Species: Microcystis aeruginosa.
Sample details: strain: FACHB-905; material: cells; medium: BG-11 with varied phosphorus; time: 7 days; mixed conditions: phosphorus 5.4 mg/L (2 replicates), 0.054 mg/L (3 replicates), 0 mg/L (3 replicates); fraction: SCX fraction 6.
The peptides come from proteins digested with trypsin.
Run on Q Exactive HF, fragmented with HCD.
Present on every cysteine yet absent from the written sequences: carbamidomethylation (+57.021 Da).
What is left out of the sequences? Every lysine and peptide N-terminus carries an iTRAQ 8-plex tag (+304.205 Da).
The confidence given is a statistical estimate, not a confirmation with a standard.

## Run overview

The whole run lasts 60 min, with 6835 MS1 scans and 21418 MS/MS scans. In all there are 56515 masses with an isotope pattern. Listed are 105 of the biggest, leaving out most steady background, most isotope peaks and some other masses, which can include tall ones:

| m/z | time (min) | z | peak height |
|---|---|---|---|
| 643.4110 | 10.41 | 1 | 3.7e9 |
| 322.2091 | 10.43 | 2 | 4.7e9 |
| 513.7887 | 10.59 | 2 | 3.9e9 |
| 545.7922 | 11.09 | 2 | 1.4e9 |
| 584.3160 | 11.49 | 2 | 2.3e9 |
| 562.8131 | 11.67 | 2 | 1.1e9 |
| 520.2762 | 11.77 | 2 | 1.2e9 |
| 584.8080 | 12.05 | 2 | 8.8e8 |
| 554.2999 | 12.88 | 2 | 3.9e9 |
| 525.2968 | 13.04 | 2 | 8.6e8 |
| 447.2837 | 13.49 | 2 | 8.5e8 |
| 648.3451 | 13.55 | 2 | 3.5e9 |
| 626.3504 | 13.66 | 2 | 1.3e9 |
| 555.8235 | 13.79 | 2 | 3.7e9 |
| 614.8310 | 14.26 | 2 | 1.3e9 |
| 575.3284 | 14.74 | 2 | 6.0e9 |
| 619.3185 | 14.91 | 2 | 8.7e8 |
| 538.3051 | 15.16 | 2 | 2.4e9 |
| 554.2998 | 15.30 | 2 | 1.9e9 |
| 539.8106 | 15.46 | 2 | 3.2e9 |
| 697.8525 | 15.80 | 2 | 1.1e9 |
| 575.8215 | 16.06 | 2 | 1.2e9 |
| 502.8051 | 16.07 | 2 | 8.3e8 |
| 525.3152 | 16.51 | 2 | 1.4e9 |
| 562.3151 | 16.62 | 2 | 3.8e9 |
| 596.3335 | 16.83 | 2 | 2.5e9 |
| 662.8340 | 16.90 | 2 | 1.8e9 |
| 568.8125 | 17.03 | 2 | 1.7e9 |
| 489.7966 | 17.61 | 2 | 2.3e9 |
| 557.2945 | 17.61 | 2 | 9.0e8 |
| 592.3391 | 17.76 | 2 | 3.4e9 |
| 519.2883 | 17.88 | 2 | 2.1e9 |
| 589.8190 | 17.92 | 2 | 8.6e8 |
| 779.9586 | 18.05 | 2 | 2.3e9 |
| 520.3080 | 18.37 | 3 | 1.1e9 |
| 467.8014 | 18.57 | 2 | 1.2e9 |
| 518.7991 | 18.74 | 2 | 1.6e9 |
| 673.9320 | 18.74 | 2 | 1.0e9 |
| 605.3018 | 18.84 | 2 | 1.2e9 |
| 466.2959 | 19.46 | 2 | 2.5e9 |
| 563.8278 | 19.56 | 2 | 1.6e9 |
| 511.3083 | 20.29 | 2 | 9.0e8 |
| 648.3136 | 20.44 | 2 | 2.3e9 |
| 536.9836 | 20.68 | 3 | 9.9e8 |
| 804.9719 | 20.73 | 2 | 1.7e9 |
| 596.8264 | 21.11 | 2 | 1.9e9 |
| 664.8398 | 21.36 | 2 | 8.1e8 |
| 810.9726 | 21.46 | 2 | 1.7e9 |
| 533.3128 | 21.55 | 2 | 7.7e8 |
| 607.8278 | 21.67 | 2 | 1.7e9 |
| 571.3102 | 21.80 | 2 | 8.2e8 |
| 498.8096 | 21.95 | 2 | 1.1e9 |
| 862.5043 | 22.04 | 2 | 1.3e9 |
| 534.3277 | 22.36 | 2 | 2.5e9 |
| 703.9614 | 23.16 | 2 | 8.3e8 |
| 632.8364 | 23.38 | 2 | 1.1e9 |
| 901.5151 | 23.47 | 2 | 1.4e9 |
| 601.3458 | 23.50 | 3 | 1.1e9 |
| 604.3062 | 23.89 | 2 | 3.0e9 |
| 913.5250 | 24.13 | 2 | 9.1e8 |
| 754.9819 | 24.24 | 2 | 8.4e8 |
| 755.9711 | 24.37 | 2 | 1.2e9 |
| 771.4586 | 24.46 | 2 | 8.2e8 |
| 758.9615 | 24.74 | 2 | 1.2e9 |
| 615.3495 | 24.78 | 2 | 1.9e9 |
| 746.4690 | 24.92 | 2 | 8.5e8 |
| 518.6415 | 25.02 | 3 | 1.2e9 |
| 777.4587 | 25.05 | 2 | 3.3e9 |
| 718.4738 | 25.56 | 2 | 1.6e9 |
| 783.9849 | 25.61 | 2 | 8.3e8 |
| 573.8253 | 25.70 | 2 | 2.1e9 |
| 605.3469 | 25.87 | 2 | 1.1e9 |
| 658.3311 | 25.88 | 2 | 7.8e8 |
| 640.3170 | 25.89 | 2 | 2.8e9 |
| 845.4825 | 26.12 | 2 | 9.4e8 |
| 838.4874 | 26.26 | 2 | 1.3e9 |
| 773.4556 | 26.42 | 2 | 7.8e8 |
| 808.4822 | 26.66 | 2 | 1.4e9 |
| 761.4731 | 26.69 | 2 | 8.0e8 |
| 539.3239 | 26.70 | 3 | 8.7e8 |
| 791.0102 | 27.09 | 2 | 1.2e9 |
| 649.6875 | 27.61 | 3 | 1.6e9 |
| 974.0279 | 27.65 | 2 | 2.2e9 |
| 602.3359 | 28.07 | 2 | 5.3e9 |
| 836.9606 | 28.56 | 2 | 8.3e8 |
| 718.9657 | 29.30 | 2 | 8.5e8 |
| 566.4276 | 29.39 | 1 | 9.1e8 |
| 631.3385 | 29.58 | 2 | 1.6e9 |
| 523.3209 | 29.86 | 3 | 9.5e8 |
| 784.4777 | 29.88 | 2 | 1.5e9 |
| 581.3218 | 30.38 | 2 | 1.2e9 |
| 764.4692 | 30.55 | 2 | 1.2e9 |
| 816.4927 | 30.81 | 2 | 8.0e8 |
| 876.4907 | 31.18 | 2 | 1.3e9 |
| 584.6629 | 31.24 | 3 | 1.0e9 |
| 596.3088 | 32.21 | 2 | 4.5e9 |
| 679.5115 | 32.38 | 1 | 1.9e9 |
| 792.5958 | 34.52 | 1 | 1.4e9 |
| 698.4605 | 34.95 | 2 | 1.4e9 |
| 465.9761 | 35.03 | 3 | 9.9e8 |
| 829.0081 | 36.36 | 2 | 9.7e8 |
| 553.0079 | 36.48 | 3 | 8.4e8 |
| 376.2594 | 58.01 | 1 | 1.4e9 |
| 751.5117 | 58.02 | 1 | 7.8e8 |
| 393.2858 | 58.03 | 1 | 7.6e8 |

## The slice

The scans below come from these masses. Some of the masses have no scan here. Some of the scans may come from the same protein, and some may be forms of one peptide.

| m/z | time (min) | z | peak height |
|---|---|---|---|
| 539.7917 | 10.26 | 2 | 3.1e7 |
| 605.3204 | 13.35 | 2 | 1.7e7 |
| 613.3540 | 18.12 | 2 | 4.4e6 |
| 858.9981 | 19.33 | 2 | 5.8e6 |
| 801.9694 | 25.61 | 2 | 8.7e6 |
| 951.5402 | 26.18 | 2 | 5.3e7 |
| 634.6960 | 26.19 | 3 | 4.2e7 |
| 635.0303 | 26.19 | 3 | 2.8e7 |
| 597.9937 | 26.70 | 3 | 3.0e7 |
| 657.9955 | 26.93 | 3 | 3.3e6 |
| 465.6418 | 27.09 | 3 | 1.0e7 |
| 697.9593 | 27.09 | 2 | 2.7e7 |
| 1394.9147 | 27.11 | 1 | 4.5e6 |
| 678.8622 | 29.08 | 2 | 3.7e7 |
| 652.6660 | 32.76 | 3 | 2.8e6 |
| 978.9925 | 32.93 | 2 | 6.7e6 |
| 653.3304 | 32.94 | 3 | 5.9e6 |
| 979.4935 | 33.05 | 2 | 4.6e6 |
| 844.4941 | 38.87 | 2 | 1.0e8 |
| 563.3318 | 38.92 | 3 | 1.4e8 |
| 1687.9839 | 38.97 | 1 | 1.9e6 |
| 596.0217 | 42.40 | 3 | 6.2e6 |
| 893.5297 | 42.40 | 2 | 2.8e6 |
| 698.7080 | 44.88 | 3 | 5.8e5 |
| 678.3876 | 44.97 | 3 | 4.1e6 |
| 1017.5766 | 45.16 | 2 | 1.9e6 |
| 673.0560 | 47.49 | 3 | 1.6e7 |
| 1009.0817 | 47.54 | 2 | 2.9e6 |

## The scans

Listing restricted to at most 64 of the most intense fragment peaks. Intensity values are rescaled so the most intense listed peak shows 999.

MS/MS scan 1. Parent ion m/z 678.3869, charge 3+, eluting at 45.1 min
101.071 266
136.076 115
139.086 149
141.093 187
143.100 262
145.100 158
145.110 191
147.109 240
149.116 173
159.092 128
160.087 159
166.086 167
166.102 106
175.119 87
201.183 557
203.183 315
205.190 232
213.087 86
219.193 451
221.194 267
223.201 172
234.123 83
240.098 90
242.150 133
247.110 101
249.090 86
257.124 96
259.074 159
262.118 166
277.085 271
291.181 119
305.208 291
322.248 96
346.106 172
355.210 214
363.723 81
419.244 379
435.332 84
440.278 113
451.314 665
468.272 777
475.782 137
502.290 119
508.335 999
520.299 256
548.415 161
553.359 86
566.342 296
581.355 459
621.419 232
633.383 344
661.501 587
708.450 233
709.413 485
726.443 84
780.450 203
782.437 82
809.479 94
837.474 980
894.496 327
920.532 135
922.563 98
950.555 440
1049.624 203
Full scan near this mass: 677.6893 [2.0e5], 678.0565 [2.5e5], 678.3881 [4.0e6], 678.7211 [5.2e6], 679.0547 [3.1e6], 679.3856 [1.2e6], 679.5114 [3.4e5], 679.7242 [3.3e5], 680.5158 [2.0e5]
Fragment ions: 101.071 = Q immonium; 136.076 = Y immonium; 305.208 = cleaved tag; 440.278 = a1; 451.314 = y1; 468.272 = b1; 508.335 = y2; 553.359 = a2; 581.355 = b2; 621.419 = y3; 708.450 = y4; 709.413 = b3; 809.479 = a4; 837.474 = b4; 920.532 = y6-CH4SO; 922.563 = a5; 950.555 = b5; 1049.624 = b6
Proposed sequence: YLQQLVM[Oxidation]ESLGK - 99%
From: Glucose-6-phosphate isomerase (pgi, B0JVE7)

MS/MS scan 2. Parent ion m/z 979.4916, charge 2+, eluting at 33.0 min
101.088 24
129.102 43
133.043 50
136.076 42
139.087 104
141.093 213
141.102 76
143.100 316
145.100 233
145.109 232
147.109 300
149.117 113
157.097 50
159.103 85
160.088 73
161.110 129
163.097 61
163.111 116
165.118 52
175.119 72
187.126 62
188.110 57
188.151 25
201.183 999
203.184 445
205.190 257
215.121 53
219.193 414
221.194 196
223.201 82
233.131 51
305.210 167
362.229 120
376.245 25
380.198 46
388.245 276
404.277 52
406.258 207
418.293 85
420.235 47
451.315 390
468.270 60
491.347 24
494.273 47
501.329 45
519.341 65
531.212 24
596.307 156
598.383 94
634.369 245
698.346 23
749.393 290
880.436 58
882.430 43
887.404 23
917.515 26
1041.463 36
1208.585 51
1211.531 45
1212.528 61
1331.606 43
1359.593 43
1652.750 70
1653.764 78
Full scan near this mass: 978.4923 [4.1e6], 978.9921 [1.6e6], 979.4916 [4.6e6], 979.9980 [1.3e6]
Fragment ions: 133.043 = C(cam) immonium; 305.210 = cleaved tag; 406.258 = b1; 451.315 = y1; 491.347 = a2; 501.329 = b2-H2O; 519.341 = b2; 598.383 = y2; 634.369 = b3; 749.393 = b4; 880.436 = b5; 1211.531 = b9; 1212.528 = b9 isotope
Proposed sequence: TLDDMCGGGFFK via the M+2 peak - 99%
From: Circadian clock oscillator protein KaiC (kaiC, B0JLH3)

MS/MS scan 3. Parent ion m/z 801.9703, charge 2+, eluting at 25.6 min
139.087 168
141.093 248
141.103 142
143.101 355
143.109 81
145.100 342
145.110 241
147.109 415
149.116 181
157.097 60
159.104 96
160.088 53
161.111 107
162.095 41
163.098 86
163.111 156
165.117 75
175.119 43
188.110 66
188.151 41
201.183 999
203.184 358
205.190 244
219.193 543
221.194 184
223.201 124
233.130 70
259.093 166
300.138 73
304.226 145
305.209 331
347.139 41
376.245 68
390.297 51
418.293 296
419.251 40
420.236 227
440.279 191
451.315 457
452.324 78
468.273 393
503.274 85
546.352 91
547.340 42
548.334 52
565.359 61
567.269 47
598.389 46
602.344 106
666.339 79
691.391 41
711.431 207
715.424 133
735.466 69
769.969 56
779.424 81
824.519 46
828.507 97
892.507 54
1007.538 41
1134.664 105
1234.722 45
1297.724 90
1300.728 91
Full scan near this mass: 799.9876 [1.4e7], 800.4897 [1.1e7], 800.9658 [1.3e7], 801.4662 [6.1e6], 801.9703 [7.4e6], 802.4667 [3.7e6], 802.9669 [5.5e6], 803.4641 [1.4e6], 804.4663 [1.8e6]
Fragment ions: 305.209 = cleaved tag; 420.236 = b1; 451.315 = y1; 503.274 = b2-CH4SO; 567.269 = b2; 602.344 = b3-CH4SO; 666.339 = b3; 711.431 = y3; 715.424 = b4-CH4SO; 769.969 = prec-CH4SO^2; 779.424 = b4; 824.519 = y4; 828.507 = b5-CH4SO; 892.507 = b5
Proposed sequence: DM[Oxidation]VILPYK - 90%
From: Glucose-6-phosphate isomerase (pgi, B0JVE7)

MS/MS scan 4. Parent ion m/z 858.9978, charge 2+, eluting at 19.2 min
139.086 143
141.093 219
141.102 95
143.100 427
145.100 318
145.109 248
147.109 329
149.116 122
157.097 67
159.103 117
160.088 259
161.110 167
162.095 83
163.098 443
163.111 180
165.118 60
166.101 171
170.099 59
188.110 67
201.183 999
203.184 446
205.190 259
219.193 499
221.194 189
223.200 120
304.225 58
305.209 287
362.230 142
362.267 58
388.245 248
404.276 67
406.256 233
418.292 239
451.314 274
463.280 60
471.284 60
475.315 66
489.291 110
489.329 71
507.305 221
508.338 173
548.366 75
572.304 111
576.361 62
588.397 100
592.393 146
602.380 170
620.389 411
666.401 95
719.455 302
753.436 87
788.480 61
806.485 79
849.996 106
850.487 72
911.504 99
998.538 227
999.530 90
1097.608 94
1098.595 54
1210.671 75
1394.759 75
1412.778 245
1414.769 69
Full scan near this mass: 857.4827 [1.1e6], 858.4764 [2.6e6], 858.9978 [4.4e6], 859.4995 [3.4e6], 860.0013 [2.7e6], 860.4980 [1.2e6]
Fragment ions: 305.209 = cleaved tag; 406.256 = b1; 451.314 = y1; 489.291 = b2-H2O; 507.305 = b2; 508.338 = y2; 592.393 = a3; 602.380 = b3-H2O; 620.389 = b3; 666.401 = y4; 719.455 = b4; 753.436 = y5; 788.480 = b5-H2O; 806.485 = b5; 849.996 = prec-H2O^2; 850.487 = prec-NH3^2; 911.504 = y7; 998.538 = y8; 1097.608 = y9; 1210.671 = y10
Proposed sequence: TTLVSGTSGTGK - 99%
From: Circadian clock oscillator protein KaiC (kaiC, B0JLH3)

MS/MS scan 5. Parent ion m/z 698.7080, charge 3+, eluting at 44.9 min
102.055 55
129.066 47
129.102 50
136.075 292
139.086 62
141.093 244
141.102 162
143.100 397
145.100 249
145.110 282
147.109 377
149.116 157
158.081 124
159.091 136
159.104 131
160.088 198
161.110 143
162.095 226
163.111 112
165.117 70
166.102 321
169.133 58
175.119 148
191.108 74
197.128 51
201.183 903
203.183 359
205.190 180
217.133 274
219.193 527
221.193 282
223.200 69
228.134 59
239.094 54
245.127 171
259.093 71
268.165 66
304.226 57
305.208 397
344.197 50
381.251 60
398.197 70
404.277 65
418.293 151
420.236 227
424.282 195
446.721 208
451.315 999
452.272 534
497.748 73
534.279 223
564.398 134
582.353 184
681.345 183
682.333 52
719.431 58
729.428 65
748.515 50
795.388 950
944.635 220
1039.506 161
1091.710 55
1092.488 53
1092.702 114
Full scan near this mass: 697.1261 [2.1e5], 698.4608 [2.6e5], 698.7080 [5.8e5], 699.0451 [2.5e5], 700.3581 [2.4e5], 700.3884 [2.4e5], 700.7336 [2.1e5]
Fragment ions: 305.208 = cleaved tag; 344.197 = internal PFV; 420.236 = b1; 451.315 = y1; 534.279 = b2; 582.353 = y2; 681.345 = b3; 795.388 = b4; 1039.506 = b6
Proposed sequence: DNFNPFVINFMK - 90%
From: Glycogen synthase (glgA, B0JUK2)

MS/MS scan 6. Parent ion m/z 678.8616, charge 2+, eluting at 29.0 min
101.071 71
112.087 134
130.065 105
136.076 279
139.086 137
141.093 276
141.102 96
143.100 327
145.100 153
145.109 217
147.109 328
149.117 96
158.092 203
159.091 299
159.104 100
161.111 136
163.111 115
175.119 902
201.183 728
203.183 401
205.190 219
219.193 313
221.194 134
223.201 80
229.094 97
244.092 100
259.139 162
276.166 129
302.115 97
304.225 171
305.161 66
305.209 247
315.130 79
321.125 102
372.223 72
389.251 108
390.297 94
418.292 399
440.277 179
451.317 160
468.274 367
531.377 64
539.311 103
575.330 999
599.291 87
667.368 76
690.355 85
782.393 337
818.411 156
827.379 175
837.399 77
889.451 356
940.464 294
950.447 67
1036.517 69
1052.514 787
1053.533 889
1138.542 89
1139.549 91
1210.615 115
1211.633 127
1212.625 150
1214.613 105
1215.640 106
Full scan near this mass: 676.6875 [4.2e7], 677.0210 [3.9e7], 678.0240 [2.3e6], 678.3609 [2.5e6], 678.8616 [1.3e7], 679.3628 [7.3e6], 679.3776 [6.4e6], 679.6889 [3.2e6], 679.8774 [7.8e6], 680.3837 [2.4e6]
Fragment ions: 101.071 = Q immonium; 112.087 = R-NH3 immonium; 136.076 = Y immonium; 158.092 = y1-NH3; 159.091 = W immonium; 175.119 = y1; 259.139 = y2-NH3; 276.166 = y2; 315.130 = internal AQD; 372.223 = y3-NH3; 389.251 = y3; 440.277 = a1; 468.274 = b1; 539.311 = b2; 575.330 = y4; 667.368 = b3; 690.355 = y5; 782.393 = b4; 818.411 = y6; 889.451 = y7
Proposed sequence: YAQDWLTR - 99%
From: Glucose-6-phosphate isomerase (pgi, B0JVE7)

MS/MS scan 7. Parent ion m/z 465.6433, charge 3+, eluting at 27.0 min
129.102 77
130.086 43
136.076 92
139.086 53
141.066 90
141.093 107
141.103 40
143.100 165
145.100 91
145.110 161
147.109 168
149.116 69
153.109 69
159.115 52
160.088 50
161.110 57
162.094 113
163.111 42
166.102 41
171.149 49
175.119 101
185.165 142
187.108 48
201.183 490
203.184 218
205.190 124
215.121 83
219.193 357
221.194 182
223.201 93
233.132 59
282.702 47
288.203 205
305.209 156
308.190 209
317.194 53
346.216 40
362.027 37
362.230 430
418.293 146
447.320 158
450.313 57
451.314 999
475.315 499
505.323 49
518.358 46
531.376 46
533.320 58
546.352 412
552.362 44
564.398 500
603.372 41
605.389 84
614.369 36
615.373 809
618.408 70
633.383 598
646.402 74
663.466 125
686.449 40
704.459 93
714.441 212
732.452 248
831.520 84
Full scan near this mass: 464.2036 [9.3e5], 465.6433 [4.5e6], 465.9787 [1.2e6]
Fragment ions: 187.108 = internal SV; 282.702 = y2^2; 305.209 = cleaved tag; 362.230 = b1; 447.320 = a2; 451.314 = y1; 475.315 = b2; 518.358 = a3; 546.352 = b3; 564.398 = y2; 605.389 = a4; 615.373 = b4-H2O; 633.383 = b4; 663.466 = y3; 704.459 = a5; 714.441 = b5-H2O; 732.452 = b5; 831.520 = b6
Proposed sequence: GLASVVLK - 99%
From: Hydroxylamine reductase (hcp, B0JIR2)

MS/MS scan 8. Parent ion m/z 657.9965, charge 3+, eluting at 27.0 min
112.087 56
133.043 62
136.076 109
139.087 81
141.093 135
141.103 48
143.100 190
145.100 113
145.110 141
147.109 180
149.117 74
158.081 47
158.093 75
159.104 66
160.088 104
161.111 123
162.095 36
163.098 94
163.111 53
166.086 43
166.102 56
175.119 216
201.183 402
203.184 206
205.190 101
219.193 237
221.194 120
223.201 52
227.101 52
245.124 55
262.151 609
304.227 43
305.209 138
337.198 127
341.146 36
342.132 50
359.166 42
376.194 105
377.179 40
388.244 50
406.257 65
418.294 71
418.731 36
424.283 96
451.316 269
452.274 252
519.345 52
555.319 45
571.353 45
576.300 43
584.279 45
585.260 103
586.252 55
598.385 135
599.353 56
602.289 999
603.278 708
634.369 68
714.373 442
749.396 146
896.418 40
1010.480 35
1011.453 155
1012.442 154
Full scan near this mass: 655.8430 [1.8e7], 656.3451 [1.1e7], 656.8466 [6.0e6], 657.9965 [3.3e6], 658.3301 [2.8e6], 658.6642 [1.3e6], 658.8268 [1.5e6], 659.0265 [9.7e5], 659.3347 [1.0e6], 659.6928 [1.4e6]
Fragment ions: 133.043 = C(cam) immonium; 406.257 = b1; 451.316 = y1; 519.345 = b2; 598.385 = y2; 634.369 = b3; 749.396 = b4
Proposed sequence: TLDDM[Oxidation]CGGGFFK - 90%
From: Circadian clock oscillator protein KaiC (kaiC, B0JLH3)

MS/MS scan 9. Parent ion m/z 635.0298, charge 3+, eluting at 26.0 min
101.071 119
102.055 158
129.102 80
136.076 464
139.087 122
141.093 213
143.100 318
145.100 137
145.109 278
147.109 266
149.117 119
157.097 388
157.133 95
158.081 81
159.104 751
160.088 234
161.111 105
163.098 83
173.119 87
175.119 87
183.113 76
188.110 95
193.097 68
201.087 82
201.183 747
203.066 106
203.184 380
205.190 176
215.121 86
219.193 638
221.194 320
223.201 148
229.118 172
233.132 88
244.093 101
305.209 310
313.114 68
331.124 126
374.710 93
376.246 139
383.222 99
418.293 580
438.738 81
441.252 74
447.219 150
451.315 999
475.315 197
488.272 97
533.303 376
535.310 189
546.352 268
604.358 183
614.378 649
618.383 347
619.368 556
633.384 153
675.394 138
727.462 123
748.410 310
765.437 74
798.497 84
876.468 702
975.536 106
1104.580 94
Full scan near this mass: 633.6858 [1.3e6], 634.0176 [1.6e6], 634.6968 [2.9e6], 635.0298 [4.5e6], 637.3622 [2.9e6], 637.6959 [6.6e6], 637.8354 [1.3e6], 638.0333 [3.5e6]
Fragment ions: 101.071 = Q immonium; 102.055 = E immonium; 136.076 = Y immonium; 305.209 = cleaved tag; 313.114 = internal SDQ-H2O; 331.124 = internal SDQ; 418.293 = b1; 451.315 = y1; 475.315 = b2; 546.352 = b3; 614.378 = y2; 633.384 = b4; 727.462 = y3; 748.410 = b5; 798.497 = y4; 876.468 = b6; 975.536 = b7; 1104.580 = b8
Proposed sequence: IGASDQVEAIYK via the M+1 peak - 99%
From: Glucose-6-phosphate isomerase (pgi, B0JVE7)

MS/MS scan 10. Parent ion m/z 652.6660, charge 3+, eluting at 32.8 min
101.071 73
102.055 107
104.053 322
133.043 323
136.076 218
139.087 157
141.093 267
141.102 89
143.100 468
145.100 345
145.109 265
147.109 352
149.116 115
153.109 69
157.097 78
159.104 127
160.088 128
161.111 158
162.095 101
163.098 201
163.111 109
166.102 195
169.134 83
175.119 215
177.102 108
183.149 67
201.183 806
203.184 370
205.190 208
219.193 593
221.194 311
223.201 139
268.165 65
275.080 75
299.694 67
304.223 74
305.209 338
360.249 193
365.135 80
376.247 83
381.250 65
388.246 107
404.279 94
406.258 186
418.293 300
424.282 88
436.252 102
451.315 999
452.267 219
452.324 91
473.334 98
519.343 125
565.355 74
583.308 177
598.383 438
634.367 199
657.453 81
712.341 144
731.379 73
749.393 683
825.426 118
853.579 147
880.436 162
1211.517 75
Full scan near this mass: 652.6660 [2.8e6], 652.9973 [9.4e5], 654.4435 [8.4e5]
Compared with scan 8, the neutral mass is about 15.99 Da lighter. The peaks in common include scan 8's b1, b2, b3, b4, y1 and y2.
Fragment ions: 104.053 = M immonium; 133.043 = C(cam) immonium; 275.080 = internal CGG; 299.694 = y2^2; 305.209 = cleaved tag; 406.258 = b1; 451.315 = y1; 519.343 = b2; 598.383 = y2; 634.367 = b3; 731.379 = b4-H2O; 749.393 = b4; 880.436 = b5; 1211.517 = b9
Proposed sequence: TLDDMCGGGFFK - 99%
From: Circadian clock oscillator protein KaiC (kaiC, B0JLH3)

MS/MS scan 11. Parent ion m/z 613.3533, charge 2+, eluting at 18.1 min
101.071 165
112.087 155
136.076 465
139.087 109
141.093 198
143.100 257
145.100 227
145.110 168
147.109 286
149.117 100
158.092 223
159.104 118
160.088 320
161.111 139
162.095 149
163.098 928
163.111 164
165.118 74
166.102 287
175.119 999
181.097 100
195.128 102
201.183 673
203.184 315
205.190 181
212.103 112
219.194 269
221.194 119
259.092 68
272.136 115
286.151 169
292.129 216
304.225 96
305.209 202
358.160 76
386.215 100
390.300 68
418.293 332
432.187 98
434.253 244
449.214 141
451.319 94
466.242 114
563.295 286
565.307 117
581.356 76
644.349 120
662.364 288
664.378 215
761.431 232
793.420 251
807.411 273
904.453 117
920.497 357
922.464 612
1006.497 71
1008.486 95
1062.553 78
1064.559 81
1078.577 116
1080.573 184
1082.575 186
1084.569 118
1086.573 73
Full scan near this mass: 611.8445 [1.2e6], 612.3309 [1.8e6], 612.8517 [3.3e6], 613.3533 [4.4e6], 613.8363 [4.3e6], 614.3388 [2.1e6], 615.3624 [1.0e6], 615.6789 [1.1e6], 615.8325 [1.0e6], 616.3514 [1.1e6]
Fragment ions: 101.071 = Q immonium; 112.087 = R-NH3 immonium; 136.076 = Y immonium; 158.092 = y1-NH3; 175.119 = y1; 272.136 = y2-NH3; 390.300 = a1; 418.293 = b1; 581.356 = b2; 644.349 = y5; 807.411 = y6
Proposed sequence: IYQQVNR via the M+1 peak - 80%
From: Allergen V5/Tpx-1 related protein (MAE_26010, B0JIC5), if the peptide is right

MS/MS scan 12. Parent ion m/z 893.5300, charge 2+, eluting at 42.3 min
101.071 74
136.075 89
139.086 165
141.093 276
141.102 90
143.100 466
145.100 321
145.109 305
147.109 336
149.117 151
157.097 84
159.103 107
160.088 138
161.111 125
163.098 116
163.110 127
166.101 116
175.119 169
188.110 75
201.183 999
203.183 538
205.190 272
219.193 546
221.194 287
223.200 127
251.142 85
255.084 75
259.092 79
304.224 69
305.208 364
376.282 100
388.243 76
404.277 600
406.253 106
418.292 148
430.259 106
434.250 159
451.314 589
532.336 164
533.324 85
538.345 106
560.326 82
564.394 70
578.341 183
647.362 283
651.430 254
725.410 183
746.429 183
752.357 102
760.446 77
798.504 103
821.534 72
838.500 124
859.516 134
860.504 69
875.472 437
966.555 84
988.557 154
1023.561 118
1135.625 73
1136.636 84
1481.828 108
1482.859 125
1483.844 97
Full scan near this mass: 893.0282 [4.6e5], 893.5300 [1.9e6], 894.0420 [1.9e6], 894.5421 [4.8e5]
Fragment ions: 101.071 = Q immonium; 376.282 = a1; 404.277 = b1; 451.314 = y1; 532.336 = b2; 564.394 = y2; 647.362 = b3; 651.430 = y3; 760.446 = b4; 798.504 = y4; 875.472 = b5; 988.557 = b6; 1135.625 = b7; 1136.636 = b7 isotope
Proposed sequence: VQDLDIFSLK - 99%
From: Hydroxylamine reductase (hcp, B0JIR2)

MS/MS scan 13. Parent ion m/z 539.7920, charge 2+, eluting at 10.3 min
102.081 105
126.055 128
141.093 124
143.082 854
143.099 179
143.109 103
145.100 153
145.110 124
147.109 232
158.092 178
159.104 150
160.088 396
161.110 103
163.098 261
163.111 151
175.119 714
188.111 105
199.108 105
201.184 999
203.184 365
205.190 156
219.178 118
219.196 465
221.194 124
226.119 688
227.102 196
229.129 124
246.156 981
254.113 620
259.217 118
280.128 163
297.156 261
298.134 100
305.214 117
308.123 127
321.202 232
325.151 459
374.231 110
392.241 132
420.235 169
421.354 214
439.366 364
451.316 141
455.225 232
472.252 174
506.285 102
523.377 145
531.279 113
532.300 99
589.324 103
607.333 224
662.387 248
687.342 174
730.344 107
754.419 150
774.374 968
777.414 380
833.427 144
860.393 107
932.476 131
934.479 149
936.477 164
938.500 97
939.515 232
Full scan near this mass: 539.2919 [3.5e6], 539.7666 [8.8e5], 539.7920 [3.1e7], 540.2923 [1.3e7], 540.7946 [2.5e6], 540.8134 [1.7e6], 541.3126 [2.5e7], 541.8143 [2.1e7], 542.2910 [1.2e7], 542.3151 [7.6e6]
Fragment ions: 158.092 = y1-NH3; 175.119 = y1; 229.129 = y2-NH3; 246.156 = y2; 305.214 = cleaved tag; 392.241 = b1; 455.225 = y4-NH3; 472.252 = y4; 506.285 = b3; 531.279 = prec-NH3^2; 589.324 = b4-H2O; 607.333 = b4; 687.342 = y7; 833.427 = b6
Proposed sequence: SGGTPEAR - 95%
From: Glucose-6-phosphate isomerase (pgi, B0JVE7)

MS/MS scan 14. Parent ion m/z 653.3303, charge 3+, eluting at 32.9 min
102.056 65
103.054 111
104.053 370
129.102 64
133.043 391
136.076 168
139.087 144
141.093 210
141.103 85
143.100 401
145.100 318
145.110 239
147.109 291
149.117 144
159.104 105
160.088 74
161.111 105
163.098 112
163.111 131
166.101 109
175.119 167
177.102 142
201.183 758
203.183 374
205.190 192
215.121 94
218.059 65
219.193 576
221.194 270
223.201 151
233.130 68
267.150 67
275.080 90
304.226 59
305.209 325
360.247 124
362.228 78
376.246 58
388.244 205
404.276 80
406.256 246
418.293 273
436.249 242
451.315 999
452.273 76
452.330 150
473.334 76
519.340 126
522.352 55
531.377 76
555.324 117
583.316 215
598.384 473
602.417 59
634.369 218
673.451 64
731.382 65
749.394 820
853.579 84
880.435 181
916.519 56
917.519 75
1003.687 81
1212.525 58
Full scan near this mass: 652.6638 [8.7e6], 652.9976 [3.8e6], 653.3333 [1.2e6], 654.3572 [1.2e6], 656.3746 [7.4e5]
Fragment ions: 104.053 = M immonium; 133.043 = C(cam) immonium; 275.080 = internal CGG; 305.209 = cleaved tag; 406.256 = b1; 451.315 = y1; 519.340 = b2; 598.384 = y2; 634.369 = b3; 731.382 = b4-H2O; 749.394 = b4; 880.435 = b5; 916.519 = y6; 917.519 = y6 isotope
Proposed sequence: TLDDMCGGGFFK via the M+2 peak - 99%
From: Circadian clock oscillator protein KaiC (kaiC, B0JLH3)

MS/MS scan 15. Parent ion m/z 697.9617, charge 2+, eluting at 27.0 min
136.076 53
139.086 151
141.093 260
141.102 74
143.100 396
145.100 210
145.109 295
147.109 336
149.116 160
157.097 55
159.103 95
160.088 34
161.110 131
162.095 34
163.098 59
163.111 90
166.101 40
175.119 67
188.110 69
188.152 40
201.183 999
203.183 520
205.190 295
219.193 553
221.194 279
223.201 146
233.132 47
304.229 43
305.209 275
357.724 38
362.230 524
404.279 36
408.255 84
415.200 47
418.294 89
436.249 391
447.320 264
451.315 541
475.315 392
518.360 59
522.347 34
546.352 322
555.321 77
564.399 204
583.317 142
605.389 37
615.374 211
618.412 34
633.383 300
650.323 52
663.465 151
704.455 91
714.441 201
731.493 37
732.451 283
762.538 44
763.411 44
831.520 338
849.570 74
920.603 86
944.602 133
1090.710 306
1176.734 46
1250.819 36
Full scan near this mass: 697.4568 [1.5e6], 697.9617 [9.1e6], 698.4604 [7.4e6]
The same neutral mass as scan 7, in a different charge state and at about the same time. The peaks in common include that scan's b2, b3, b4, b5, b6, y1, y2 and y3.
Fragment ions: 305.209 = cleaved tag; 362.230 = b1; 447.320 = a2; 451.315 = y1; 475.315 = b2; 518.360 = a3; 546.352 = b3; 564.399 = y2; 605.389 = a4; 615.374 = b4-H2O; 633.383 = b4; 663.465 = y3; 704.455 = a5; 714.441 = b5-H2O; 732.451 = b5; 762.538 = y4; 831.520 = b6; 849.570 = y5; 920.603 = y6; 944.602 = b7
Proposed sequence: GLASVVLK - 99%
From: Hydroxylamine reductase (hcp, B0JIR2)

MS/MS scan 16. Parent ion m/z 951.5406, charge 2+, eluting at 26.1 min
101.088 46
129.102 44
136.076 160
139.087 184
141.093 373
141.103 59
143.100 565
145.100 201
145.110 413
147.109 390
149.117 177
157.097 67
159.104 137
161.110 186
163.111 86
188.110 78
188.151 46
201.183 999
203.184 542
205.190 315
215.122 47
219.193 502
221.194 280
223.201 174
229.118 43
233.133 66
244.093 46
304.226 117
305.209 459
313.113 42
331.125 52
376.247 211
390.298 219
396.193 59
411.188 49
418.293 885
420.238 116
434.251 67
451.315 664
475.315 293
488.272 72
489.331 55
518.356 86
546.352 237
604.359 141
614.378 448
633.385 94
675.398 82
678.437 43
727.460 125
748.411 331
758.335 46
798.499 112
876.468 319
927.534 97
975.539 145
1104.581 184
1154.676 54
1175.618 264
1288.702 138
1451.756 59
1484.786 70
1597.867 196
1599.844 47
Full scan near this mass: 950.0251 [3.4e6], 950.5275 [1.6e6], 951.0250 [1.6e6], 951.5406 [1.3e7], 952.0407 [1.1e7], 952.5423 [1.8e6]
Fragment ions: 136.076 = Y immonium; 305.209 = cleaved tag; 313.113 = internal SDQ-H2O; 331.125 = internal SDQ; 390.298 = a1; 418.293 = b1; 451.315 = y1; 475.315 = b2; 518.356 = a3; 546.352 = b3; 614.378 = y2; 633.385 = b4; 727.460 = y3; 748.411 = b5; 798.499 = y4; 876.468 = b6; 927.534 = y5; 975.539 = b7; 1104.581 = b8; 1154.676 = y7; 1175.618 = b9; 1288.702 = b10; 1451.756 = b11; 1484.786 = y11
Proposed sequence: IGASDQVEAIYK - 99%
From: Glucose-6-phosphate isomerase (pgi, B0JVE7)

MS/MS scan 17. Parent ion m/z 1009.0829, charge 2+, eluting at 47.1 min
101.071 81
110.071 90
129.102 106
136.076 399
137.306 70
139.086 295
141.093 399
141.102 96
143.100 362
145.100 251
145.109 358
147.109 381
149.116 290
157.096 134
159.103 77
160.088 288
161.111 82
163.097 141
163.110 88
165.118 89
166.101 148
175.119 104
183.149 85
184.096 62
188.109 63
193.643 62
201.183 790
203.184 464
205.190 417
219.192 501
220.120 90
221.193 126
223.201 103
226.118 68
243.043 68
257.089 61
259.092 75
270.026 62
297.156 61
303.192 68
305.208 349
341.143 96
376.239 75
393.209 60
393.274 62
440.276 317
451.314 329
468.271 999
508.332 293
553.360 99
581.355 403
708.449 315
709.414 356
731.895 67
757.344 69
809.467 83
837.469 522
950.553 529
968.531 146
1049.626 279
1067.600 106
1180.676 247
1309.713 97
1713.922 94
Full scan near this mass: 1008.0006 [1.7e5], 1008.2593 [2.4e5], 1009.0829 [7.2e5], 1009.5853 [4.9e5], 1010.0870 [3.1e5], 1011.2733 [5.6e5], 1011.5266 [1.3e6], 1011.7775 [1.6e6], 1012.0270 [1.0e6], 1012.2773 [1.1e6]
Relative to scan 1, the neutral mass is about 15.99 Da lighter. Recurring here: that scan's b2, b3, b4, b5, b6, y1, y2 and y4.
Fragment ions: 101.071 = Q immonium; 136.076 = Y immonium; 305.208 = cleaved tag; 440.276 = a1; 451.314 = y1; 468.271 = b1; 508.332 = y2; 553.360 = a2; 581.355 = b2; 708.449 = y4; 709.414 = b3; 837.469 = b4; 950.553 = b5; 968.531 = y6; 1049.626 = b6; 1067.600 = y7; 1309.713 = b8
Proposed sequence: YLQQLVMESLGK - 99%
From: Glucose-6-phosphate isomerase (pgi, B0JVE7)

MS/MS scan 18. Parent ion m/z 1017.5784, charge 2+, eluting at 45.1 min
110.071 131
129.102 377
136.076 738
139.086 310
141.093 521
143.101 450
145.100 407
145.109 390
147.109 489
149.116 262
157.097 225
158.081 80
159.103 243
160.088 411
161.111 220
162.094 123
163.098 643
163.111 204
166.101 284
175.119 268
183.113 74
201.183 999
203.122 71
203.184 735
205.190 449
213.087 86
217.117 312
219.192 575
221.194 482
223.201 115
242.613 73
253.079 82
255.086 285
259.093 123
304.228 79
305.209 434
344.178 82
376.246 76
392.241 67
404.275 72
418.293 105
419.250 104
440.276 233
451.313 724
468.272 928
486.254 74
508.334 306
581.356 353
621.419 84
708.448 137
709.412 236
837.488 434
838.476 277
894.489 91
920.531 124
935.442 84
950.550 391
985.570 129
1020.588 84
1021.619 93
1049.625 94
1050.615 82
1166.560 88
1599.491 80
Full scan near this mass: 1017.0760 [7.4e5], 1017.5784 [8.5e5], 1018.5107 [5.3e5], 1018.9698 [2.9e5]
Fragment ions: 136.076 = Y immonium; 305.209 = cleaved tag; 440.276 = a1; 451.313 = y1; 468.272 = b1; 508.334 = y2; 581.356 = b2; 621.419 = y3; 708.448 = y4; 709.412 = b3; 837.488 = y5; 920.531 = y6-CH4SO; 950.550 = b5; 1021.619 = a6; 1049.625 = b6
Proposed sequence: YLQQLVM[Oxidation]ESLGK via the M+1 peak - 99%
From: Glucose-6-phosphate isomerase (pgi, B0JVE7)

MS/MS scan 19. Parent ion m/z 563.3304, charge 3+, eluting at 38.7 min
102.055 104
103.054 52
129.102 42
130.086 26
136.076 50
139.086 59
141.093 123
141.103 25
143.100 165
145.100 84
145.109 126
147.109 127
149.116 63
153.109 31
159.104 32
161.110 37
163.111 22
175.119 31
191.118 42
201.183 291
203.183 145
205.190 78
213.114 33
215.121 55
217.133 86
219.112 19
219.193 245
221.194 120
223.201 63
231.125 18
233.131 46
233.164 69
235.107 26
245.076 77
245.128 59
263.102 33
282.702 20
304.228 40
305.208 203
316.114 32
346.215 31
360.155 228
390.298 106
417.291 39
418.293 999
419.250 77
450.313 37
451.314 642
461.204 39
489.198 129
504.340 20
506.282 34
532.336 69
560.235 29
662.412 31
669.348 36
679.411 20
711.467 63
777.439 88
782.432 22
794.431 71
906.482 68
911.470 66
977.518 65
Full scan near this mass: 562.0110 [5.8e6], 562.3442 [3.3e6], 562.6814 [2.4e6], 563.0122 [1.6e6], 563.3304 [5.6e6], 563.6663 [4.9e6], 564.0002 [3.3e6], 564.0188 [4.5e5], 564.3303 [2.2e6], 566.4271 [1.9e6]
Fragment ions: 102.055 = E immonium; 282.702 = y2^2; 305.208 = cleaved tag; 316.114 = internal DEA; 360.155 = internal PFD; 390.298 = a1; 418.293 = b1; 451.314 = y1; 489.198 = internal PFDE; 560.235 = internal PFDEA; 662.412 = b3; 711.467 = y3; 777.439 = b4; 906.482 = b5; 977.518 = b6
Proposed sequence: IPFDEAFLK - 99%
From: Glucose-6-phosphate isomerase (pgi, B0JVE7)

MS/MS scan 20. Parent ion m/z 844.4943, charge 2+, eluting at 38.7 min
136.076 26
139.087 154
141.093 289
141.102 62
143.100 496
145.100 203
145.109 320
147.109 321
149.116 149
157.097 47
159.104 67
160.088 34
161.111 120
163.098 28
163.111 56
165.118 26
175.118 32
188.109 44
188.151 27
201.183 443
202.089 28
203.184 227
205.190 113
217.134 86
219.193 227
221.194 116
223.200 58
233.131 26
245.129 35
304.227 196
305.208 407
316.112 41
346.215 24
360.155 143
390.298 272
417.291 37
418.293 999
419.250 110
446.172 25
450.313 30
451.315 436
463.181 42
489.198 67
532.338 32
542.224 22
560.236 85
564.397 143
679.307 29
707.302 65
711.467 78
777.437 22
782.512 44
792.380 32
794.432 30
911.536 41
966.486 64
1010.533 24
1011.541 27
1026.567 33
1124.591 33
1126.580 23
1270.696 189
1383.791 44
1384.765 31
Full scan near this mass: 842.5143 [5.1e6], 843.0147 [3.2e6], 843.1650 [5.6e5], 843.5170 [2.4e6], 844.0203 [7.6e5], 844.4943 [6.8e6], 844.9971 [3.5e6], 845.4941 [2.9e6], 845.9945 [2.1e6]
The same neutral mass as scan 19, at another charge and at about the same time. Shared peaks include that scan's b1, b4, y1 and y3.
Fragment ions: 305.208 = cleaved tag; 316.112 = internal DEA; 360.155 = internal PFD; 390.298 = a1; 418.293 = b1; 451.315 = y1; 463.181 = internal FDEA; 564.397 = y2; 707.302 = internal PFDEAF; 711.467 = y3; 777.437 = b4; 782.512 = y4; 911.536 = y5; 1026.567 = y6; 1124.591 = b7; 1270.696 = y8
Proposed sequence: IPFDEAFLK - 99%
From: Glucose-6-phosphate isomerase (pgi, B0JVE7)

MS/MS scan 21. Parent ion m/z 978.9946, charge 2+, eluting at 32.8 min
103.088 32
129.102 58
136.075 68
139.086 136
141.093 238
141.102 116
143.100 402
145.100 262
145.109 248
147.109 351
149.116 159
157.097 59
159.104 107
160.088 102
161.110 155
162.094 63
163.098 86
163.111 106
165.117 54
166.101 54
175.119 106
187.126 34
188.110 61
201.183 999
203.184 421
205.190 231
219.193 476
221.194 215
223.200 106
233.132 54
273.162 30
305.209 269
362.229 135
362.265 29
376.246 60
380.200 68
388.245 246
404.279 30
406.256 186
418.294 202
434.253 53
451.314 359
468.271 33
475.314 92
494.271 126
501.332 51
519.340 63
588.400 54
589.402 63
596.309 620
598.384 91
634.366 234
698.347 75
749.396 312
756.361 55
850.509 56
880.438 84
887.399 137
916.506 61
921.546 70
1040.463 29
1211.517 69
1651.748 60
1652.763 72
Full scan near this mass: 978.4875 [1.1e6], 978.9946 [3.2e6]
Fragment ions: 305.209 = cleaved tag; 406.256 = b1; 451.314 = y1; 501.332 = b2-H2O; 519.340 = b2; 598.384 = y2; 634.366 = b3; 749.396 = b4; 880.438 = b5; 916.506 = y6; 1040.463 = b6; 1211.517 = b9
Proposed sequence: TLDDMCGGGFFK via the M+1 peak - 99%
From: Circadian clock oscillator protein KaiC (kaiC, B0JLH3)

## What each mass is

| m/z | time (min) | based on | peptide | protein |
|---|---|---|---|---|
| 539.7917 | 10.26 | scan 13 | SGGTPEAR | pgi |
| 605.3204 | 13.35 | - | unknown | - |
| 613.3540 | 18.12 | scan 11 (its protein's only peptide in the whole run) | IYQQVNR via the M+1 peak (uncertain) | Allergen V5/Tpx-1 related protein (B0JIC5), if the peptide is right (rests on one peptide) |
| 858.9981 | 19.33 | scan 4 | TTLVSGTSGTGK | kaiC |
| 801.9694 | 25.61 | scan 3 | DM[Oxidation]VILPYK | pgi |
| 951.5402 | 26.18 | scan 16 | IGASDQVEAIYK | pgi |
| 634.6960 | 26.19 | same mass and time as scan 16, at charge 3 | IGASDQVEAIYK | pgi |
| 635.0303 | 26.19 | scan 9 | IGASDQVEAIYK via the M+1 peak | pgi |
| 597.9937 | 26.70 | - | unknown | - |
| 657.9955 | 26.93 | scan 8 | TLDDM[Oxidation]CGGGFFK | kaiC |
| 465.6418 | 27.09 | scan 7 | GLASVVLK | hcp |
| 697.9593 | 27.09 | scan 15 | GLASVVLK | hcp |
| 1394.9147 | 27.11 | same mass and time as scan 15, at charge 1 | GLASVVLK | hcp |
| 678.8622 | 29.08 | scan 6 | YAQDWLTR | pgi |
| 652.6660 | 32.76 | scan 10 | TLDDMCGGGFFK | kaiC |
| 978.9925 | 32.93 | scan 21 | TLDDMCGGGFFK via the M+1 peak | kaiC |
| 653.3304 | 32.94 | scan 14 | TLDDMCGGGFFK via the M+2 peak | kaiC |
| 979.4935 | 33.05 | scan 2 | TLDDMCGGGFFK via the M+2 peak | kaiC |
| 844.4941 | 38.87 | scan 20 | IPFDEAFLK | pgi |
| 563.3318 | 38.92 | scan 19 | IPFDEAFLK | pgi |
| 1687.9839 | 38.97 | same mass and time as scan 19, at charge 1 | IPFDEAFLK | pgi |
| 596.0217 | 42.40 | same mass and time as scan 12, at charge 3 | VQDLDIFSLK | hcp |
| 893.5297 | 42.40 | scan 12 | VQDLDIFSLK | hcp |
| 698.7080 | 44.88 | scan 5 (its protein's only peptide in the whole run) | DNFNPFVINFMK | glgA (rests on one peptide) |
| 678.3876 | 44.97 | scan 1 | YLQQLVM[Oxidation]ESLGK | pgi |
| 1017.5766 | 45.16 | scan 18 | YLQQLVM[Oxidation]ESLGK via the M+1 peak | pgi |
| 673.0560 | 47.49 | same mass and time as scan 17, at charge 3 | YLQQLVMESLGK | pgi |
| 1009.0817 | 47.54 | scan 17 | YLQQLVMESLGK | pgi |

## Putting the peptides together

- Scans 1, 3, 6, 9, 13, 16, 17, 18, 19 and 20: 6 peptides of Glucose-6-phosphate isomerase (pgi, B0JVE7). These scans cover residues 29-37, 176-183, 217-224, 295-302, 311-322 and 484-495 of its 524 residues.
- Scans 2, 4, 8, 10, 14 and 21: 2 peptides of Circadian clock oscillator protein KaiC (kaiC, B0JLH3). These scans cover residues 42-53 and 270-281 of its 520 residues.
- Scans 7, 12 and 15: 2 peptides of Hydroxylamine reductase (hcp, B0JIR2). These scans cover residues 40-47 and 132-141 of its 542 residues.